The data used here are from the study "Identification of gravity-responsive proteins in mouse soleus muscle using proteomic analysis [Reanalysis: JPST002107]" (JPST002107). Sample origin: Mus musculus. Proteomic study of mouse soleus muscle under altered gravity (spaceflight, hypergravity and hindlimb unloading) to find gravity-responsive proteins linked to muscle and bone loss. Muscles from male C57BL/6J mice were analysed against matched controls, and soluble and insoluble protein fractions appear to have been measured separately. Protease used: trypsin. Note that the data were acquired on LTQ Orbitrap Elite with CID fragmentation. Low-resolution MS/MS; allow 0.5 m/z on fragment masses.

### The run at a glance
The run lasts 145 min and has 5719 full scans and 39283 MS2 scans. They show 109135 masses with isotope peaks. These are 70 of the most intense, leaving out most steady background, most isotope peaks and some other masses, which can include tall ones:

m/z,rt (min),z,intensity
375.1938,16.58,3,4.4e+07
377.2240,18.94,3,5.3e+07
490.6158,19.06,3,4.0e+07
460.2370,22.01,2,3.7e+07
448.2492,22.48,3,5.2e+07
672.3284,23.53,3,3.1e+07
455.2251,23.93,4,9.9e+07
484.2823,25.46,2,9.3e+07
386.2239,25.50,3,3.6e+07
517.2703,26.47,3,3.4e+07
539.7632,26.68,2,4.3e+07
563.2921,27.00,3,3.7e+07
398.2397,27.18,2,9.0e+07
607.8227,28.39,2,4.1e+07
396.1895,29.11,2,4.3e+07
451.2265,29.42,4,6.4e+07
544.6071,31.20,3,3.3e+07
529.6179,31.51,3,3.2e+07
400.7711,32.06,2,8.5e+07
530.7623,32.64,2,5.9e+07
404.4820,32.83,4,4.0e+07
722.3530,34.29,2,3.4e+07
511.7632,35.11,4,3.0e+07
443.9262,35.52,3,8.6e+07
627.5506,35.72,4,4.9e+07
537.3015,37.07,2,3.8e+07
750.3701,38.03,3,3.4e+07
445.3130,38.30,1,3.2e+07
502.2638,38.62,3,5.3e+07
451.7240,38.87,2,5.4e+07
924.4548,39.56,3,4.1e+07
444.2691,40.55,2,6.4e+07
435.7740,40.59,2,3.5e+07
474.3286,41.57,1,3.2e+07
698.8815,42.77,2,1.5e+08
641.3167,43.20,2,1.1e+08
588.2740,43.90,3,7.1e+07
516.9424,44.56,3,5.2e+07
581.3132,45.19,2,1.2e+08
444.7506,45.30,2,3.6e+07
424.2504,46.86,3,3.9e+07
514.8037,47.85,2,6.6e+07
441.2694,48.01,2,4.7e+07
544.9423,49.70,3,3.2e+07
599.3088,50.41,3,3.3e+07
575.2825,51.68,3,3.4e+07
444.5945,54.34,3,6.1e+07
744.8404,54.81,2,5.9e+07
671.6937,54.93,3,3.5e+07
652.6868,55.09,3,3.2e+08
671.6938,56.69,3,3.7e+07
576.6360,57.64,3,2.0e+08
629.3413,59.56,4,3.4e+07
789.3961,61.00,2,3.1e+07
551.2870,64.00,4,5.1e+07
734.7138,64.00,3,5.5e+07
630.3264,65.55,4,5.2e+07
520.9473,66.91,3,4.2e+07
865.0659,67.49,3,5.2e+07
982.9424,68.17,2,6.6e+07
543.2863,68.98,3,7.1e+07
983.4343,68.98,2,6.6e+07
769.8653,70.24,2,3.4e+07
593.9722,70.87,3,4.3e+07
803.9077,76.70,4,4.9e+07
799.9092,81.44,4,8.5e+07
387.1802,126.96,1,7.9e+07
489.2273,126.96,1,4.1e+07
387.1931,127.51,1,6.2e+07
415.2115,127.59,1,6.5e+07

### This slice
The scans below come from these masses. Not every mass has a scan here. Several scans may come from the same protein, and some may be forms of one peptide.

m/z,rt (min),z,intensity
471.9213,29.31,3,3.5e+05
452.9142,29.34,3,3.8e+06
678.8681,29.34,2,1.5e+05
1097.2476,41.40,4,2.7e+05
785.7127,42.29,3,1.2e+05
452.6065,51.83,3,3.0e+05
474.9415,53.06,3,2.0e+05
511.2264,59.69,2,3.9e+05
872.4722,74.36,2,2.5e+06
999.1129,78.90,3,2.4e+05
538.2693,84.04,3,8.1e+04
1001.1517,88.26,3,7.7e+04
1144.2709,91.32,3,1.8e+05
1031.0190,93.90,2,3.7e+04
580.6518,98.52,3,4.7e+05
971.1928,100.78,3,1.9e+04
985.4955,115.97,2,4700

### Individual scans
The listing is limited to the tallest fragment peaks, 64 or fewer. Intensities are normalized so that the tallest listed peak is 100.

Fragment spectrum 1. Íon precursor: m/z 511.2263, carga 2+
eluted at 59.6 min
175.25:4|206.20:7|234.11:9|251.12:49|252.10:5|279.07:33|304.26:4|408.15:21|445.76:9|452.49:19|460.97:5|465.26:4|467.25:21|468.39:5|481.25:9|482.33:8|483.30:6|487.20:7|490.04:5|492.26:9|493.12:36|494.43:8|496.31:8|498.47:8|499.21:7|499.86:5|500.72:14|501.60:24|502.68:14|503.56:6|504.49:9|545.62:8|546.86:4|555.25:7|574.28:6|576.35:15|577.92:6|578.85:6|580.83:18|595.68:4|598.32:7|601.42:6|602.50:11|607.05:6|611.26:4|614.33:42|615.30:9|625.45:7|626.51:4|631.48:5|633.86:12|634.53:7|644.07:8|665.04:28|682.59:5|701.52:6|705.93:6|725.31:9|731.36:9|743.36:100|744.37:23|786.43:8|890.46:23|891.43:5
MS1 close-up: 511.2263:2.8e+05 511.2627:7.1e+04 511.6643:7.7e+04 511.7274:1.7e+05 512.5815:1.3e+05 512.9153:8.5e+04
Matched peaks: 175.25 (y1 +R), 304.26 (y2 +E), 467.25 (y3 +Y), 614.33 (y4 +F), 743.36 (y5 +E), 890.46 (y6 +F), 445.76 (y6^2), 279.07 (b2 +MF), 408.15 (b3 +E), 555.25 (b4 +F), 725.31 (y5-18), 251.12 (a2), 468.39 (y3 M+1), 615.30 (y4 M+1), 744.37 (y5 M+1), 891.43 (y6 M+1)
Top candidate: MFEFYER
How sure: near certain
Protein: NADH dehydrogenase [ubiquinone] iron-sulfur protein 2, mitochondrial (Ndufs2, Q91WD5)

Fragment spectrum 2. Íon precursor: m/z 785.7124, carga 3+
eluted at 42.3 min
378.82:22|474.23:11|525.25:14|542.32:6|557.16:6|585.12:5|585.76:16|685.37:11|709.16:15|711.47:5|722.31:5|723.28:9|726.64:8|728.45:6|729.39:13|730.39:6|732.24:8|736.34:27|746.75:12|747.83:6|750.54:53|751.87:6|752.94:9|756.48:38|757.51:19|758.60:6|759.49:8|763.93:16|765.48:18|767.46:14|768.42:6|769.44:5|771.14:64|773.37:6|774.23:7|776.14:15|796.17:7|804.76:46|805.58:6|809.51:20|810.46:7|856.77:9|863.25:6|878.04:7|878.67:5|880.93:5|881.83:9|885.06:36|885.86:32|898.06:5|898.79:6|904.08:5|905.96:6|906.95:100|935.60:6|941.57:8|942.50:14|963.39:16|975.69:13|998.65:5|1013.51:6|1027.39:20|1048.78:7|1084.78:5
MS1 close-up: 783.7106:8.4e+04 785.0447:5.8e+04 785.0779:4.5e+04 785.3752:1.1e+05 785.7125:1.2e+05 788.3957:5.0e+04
Matched peaks: no assignments
Top candidate: not identified

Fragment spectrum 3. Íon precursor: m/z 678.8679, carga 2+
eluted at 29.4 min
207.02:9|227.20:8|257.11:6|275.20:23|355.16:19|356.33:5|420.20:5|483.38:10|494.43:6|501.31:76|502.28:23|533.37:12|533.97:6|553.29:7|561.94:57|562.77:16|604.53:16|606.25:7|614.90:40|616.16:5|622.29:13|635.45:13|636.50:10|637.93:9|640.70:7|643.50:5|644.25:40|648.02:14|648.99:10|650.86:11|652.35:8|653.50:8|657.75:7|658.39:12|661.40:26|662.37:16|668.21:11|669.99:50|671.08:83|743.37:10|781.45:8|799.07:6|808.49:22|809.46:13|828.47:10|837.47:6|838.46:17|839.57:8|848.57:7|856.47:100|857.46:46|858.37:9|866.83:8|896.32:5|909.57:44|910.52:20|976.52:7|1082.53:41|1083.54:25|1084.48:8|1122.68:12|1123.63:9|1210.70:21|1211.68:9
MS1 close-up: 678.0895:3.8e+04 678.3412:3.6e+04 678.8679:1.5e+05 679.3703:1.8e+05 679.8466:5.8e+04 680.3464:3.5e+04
Matched peaks: 275.20 (y2 +KK), 501.31 (y4 +PE), 808.49 (y7 +HGL), 909.57 (y8 +T), 533.37 (y10^2 +GV), 1122.68 (y11 +G), 561.94 (y11^2), 635.45 (y12^2 +F), 743.37 (b8), 856.47 (b9 +L), 1082.53 (b11 +PE), 1210.70 (b12 +K), 257.11 (y2-18), 483.38 (y4-18), 838.46 (b9-18), 207.02 (a2), 420.20 (a5), 658.39 (a7), 828.47 (a9), 669.99 (parent-18^2), 502.28 (y4 M+1), 809.46 (y7 M+1), 839.57 (b9-18 M+1), 857.46 (b9 M+1), 910.52 (y8 M+1), 1083.54 (b11 M+1), 1123.63 (y11 M+1), 1211.68 (b12 M+1)
Top candidate: SFGGVTHGLPEKK
How sure: near certain
Protein: Very long-chain specific acyl-CoA dehydrogenase, mitochondrial (Acadvl, P50544)

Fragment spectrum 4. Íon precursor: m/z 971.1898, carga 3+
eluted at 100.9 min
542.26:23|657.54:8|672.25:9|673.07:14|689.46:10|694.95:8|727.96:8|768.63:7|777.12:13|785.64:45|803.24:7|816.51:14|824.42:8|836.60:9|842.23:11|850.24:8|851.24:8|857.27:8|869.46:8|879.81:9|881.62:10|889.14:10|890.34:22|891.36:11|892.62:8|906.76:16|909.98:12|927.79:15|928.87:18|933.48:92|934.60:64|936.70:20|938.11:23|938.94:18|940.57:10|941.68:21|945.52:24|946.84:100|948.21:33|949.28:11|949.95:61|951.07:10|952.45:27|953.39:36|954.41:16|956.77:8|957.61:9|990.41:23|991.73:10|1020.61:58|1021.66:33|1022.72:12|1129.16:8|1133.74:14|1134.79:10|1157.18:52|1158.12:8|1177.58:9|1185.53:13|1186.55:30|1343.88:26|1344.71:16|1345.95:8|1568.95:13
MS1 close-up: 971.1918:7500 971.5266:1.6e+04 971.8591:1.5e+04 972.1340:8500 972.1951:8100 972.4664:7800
Matched peaks: 542.26 (y5), 689.46 (y6 +F), 836.60 (y7 +F), 933.48 (y8 +P), 1020.61 (y9 +S), 1133.74 (y10 +L), 1343.88 (y12 +PL), 816.51 (b7), 727.96 (b13^2), 1568.95 (b14 +N), 890.34 (b16^2 +PL), 946.84 (b17^2 +L), 990.41 (b18^2 +S), 1185.53 (b21^2 +PFF), 824.42 (b15-18^2), 934.60 (y8 M+1), 1021.66 (y9 M+1), 1134.79 (y10 M+1), 1344.71 (y12 M+1)
Top candidate: YSPNIR[Methyl]APPPIAYNPLLSPFFPQAAR
How sure: long shot
Protein: Synaptopodin 2-like protein (Synpo2l, Q8BWB1), if the peptide is right

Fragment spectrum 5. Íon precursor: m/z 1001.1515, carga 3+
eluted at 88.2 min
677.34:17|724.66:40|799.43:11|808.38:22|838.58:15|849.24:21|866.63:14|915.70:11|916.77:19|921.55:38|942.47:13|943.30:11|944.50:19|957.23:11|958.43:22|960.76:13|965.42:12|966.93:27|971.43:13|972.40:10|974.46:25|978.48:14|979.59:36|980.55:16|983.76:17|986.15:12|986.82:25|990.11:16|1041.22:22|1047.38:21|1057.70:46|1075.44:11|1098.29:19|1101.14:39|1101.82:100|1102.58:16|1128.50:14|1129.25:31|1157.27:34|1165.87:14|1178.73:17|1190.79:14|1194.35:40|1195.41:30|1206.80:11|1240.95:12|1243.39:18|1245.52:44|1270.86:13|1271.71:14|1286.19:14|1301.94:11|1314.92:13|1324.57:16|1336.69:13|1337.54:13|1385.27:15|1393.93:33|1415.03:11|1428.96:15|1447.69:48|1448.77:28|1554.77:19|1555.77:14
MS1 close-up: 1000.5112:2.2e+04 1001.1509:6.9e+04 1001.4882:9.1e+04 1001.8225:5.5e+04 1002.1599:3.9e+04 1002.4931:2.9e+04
Matched peaks: 808.38 (y8), 921.55 (y9 +L), 1447.69 (y14), 724.66 (y14^2), 866.63 (y16^2 +K[Carbamidomethyl]V), 944.50 (y18^2 +GV), 1075.44 (y20^2 +FD), 1157.27 (y21^2 +Y), 1206.80 (y22^2 +V), 1314.92 (y24^2 +SE), 1554.77 (b14), 1041.22 (b19^2), 1190.79 (b22^2 +LGE), 1448.77 (y14 M+1), 1555.77 (b14 M+1)
Top candidate: ASNTSEVYFDGVK[Carbamidomethyl]VPSENVLGEVGDGFK
How sure: long shot
Protein: Very long-chain specific acyl-CoA dehydrogenase, mitochondrial (Acadvl, P50544), if the peptide is right

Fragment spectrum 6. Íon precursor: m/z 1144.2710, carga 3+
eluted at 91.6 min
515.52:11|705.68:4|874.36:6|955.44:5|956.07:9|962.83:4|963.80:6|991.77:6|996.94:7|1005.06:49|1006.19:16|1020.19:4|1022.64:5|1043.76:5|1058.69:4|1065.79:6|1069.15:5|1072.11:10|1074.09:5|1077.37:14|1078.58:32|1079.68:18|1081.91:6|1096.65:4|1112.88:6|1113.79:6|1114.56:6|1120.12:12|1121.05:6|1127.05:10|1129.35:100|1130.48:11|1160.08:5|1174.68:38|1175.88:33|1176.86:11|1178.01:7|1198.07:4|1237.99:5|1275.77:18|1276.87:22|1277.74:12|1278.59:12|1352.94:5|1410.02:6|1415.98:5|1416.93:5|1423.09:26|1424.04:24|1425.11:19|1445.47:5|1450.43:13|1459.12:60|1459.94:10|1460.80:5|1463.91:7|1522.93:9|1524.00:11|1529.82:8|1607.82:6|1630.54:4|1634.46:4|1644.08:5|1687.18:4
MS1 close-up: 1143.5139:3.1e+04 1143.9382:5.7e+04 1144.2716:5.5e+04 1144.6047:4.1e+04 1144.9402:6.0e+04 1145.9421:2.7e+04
Matched peaks: 515.52 (y5), 1077.37 (y10), 1174.68 (y11 +P), 1275.77 (y12 +T), 1423.09 (y13 +F), 1005.06 (b18^2), 1078.58 (b19^2 +F), 1129.35 (b20^2 +T), 1459.12 (b26^2), 1072.11 (b29^3 +PLS), 1120.12 (b20-18^2), 1175.88 (y11 M+1), 1424.04 (y13 M+1)
Top candidate: IHKLVIAN[Deamidated]ALIEDEGEYVFTPDAYNVPLSAK
How sure: toss-up
Protein: Myosin-binding protein C, slow-type (Mybpc1, A0A571BEN1), if the peptide is right

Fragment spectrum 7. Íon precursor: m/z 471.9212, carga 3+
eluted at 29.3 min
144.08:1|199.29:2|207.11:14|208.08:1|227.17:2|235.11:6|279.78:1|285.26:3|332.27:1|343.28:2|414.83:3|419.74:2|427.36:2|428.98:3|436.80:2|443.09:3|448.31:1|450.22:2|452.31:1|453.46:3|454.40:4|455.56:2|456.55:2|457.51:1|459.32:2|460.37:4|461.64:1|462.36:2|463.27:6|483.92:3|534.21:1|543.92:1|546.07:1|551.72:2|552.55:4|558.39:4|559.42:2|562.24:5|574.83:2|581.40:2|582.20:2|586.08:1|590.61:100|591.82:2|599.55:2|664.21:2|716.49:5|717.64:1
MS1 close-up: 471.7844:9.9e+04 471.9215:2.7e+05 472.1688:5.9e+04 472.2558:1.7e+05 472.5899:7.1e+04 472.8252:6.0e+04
Matched peaks: 558.39 (y4), 483.92 (y8^2), 590.61 (y11^2 +GGV), 235.11 (b2 +SF), 428.98 (b9^2), 419.74 (b9-18^2), 207.11 (a2), 559.42 (y4 M+1)
Top candidate: SFGGVTHGLPEK[Carbamidomethyl]K
How sure: likely
Alternative assignments: SFGGVTHGLPEKK[Carbamidomethyl] [long shot]; SFGGVTHGLPE[Carbamidomethyl]KK [long shot]
The doubt is over which residue is modified.
Protein: Very long-chain specific acyl-CoA dehydrogenase, mitochondrial (Acadvl, P50544), if the peptide is right

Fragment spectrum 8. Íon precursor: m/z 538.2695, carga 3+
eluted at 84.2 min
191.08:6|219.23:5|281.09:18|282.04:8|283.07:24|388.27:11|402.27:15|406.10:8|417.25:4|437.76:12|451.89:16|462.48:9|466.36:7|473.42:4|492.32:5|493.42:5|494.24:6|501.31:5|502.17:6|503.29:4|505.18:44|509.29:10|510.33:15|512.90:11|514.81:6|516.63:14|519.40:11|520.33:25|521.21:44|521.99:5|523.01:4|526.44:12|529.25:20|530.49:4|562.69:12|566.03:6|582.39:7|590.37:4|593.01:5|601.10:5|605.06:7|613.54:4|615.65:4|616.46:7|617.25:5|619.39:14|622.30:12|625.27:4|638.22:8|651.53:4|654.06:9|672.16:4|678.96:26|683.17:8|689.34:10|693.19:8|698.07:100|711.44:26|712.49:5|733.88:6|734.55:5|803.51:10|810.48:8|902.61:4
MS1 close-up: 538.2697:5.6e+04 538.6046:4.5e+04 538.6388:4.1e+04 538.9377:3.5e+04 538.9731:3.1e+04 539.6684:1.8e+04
Matched peaks: 582.39 (y4), 711.44 (y5 +E), 810.48 (y6 +V), 462.48 (y7^2 +L), 605.06 (y9^2 +RE), 698.07 (y10^2 +W), 219.23 (b2 +AF), 281.09 (b4^2 +WR), 803.51 (b6 +EL), 402.27 (b6^2), 902.61 (b7 +V), 451.89 (b7^2), 516.63 (b8^2 +E), 733.88 (b11^2 +C[Carbamidomethyl]FQ), 191.08 (a2), 712.49 (y5 M+1)
Top candidate: AFWRELVEC[Carbamidomethyl]FQK
How sure: near certain
Protein: Delta(3,5)-Delta(2,4)-dienoyl-CoA isomerase, mitochondrial (Ech1, O35459)

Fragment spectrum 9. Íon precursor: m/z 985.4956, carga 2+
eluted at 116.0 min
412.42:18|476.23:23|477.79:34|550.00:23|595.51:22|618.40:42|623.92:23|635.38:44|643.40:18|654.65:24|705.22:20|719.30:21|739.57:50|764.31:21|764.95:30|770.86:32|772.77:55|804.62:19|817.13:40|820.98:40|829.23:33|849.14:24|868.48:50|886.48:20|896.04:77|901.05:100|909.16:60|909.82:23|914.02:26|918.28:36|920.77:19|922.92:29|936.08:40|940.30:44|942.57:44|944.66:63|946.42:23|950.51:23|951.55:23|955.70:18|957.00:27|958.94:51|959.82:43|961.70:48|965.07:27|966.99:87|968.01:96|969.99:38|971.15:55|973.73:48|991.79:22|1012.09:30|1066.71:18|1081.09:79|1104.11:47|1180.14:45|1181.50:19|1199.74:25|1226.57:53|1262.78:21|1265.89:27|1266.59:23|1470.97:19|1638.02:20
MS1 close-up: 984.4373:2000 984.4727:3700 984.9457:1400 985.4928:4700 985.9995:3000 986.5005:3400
Matched peaks: 705.22 (y6), 961.70 (y9 +GAQ), 1262.78 (y12 +STL), 1066.71 (b10), 1638.02 (b15), 886.48 (y8-18)
Top candidate: [Carbamyl]-AMTTFLSTLGAQC[Carbamidomethyl]VIASR
How sure: toss-up
Protein: 2,4-dienoyl-CoA reductase [(3E)-enoyl-CoA-producing], mitochondrial (Decr1, Q9CQ62), if the peptide is right

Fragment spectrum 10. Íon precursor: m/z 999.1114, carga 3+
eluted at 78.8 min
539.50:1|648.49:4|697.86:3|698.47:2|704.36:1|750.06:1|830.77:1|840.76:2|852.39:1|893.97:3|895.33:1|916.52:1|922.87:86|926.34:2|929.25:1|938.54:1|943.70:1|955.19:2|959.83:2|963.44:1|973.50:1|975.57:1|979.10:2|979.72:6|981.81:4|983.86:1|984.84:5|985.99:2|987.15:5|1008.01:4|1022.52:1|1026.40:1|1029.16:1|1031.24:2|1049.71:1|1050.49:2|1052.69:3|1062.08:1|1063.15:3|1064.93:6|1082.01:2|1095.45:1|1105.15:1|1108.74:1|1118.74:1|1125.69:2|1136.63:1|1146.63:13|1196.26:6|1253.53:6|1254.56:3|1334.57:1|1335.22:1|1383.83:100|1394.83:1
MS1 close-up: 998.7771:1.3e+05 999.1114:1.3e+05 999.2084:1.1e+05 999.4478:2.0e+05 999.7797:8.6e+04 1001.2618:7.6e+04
Matched peaks: 648.49 (y11^2), 697.86 (y12^2 +V), 1064.93 (y18^2), 1146.63 (y19^2 +Y), 1196.26 (y20^2 +V), 1253.53 (y21^2 +D), 1383.83 (y23^2 +PY), 922.87 (y23^3)
Top candidate: TQPYDVYDQ[Deamidated]VEFDVPIGSRGDC[Carbamidomethyl]YDR
How sure: likely
Protein: NADH dehydrogenase [ubiquinone] iron-sulfur protein 2, mitochondrial (Ndufs2, Q91WD5), if the peptide is right

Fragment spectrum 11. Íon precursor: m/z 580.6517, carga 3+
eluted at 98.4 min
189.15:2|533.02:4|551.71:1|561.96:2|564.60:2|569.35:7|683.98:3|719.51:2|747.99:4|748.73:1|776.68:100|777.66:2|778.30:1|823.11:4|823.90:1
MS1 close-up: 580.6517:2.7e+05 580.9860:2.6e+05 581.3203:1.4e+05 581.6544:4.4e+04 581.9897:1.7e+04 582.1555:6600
Matched peaks: no assignments
Top candidate: no confident match

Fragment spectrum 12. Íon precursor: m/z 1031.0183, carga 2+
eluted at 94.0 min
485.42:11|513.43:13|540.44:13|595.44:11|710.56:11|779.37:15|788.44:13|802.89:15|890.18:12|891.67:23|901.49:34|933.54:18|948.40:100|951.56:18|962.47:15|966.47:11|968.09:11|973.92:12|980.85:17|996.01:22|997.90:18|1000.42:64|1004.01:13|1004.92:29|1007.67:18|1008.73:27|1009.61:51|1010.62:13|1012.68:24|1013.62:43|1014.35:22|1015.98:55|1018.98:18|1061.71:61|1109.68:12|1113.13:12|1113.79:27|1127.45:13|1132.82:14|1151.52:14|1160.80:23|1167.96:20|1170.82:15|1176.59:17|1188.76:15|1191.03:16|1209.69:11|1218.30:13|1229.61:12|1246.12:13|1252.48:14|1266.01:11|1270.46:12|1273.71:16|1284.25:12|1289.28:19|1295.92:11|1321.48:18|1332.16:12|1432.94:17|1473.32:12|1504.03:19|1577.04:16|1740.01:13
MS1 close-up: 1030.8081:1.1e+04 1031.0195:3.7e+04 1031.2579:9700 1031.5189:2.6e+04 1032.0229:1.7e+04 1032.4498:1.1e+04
Matched peaks: 485.42 (y3 +YFR), 891.67 (y6 +NEY), 948.40 (y7 +G), 1061.71 (y8 +I), 1160.80 (y9 +V), 1273.71 (y10 +L), 1504.03 (y12 +TE), 788.44 (b7), 901.49 (b8 +L), 1000.42 (b9 +V), 1113.79 (b10 +I), 1170.82 (b11 +G), 1577.04 (b14 +NEY), 1740.01 (b15 +Y), 540.44 (b5-18)
Top candidate: [Carbamidomethyl]-TNATITELVIGNEYYFR
How sure: likely
Protein: Myosin-binding protein C, slow-type (Mybpc1, A0A571BEN1), if the peptide is right

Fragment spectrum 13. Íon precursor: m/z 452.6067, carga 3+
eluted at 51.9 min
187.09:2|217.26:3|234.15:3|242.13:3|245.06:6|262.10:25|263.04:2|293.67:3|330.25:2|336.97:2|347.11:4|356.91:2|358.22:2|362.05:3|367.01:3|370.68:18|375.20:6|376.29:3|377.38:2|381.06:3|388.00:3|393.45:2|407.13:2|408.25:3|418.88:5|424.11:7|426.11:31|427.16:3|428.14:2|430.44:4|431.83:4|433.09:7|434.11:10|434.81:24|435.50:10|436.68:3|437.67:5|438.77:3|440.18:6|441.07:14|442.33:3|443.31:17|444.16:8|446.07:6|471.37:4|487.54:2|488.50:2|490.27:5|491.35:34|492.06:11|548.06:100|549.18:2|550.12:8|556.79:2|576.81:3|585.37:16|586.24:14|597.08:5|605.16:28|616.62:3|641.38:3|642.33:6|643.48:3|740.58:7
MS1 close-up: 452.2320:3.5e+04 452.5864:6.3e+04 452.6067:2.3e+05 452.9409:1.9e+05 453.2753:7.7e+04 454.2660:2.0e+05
Matched peaks: 740.58 (y7), 370.68 (y7^2), 491.35 (y9^2 +IQ), 548.06 (y10^2 +I), 262.10 (b2 +FN), 375.20 (b3 +I), 434.11 (b8^2), 234.15 (a2), 605.16 (y11^2 or b11^2)
Top candidate: FNIIQPGPIKTK
How sure: near certain
Protein: 2,4-dienoyl-CoA reductase [(3E)-enoyl-CoA-producing], mitochondrial (Decr1, Q9CQ62)

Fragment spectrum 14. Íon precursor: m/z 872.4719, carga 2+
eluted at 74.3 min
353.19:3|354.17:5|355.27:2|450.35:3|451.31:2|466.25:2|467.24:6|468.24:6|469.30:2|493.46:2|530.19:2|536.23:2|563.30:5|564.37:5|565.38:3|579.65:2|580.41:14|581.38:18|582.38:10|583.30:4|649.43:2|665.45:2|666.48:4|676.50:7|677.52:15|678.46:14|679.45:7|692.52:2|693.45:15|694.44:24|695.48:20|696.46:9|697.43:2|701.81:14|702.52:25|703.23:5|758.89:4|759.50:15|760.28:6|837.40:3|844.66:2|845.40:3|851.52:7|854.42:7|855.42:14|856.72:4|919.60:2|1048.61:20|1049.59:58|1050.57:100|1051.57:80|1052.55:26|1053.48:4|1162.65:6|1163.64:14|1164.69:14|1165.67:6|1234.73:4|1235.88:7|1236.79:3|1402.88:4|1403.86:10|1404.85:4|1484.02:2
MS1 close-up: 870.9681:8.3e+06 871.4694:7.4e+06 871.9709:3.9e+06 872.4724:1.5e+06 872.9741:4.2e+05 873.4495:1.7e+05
Matched peaks: no assignments
Top candidate: not identified

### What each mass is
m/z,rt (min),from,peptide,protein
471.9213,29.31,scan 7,SFGGVTHGLPEK[Carbamidomethyl]K (uncertain),"Acadvl, if the peptide is right"
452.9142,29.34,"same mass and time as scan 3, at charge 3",SFGGVTHGLPEKK,Acadvl
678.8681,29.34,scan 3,SFGGVTHGLPEKK,Acadvl
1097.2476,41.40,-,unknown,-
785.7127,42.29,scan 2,unknown,-
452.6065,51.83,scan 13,FNIIQPGPIKTK,Decr1
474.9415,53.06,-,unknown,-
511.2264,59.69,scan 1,MFEFYER,Ndufs2
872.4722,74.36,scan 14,unknown,-
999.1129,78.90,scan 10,TQPYDVYDQ[Deamidated]VEFDVPIGSRGDC[Carbamidomethyl]YDR (uncertain),"Ndufs2, if the peptide is right"
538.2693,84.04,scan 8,AFWRELVEC[Carbamidomethyl]FQK,Ech1
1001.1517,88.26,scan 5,ASNTSEVYFDGVK[Carbamidomethyl]VPSENVLGEVGDGFK (only a guess),"Acadvl, if the peptide is right"
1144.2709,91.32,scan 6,IHKLVIAN[Deamidated]ALIEDEGEYVFTPDAYNVPLSAK (uncertain),"Mybpc1, if the peptide is right"
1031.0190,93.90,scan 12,[Carbamidomethyl]-TNATITELVIGNEYYFR (uncertain),"Mybpc1, if the peptide is right"
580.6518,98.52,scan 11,unknown,-
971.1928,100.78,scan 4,YSPNIR[Methyl]APPPIAYNPLLSPFFPQAAR (only a guess),"Synpo2l, if the peptide is right"
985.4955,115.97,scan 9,[Carbamyl]-AMTTFLSTLGAQC[Carbamidomethyl]VIASR (only a guess),"Decr1, if the peptide is right"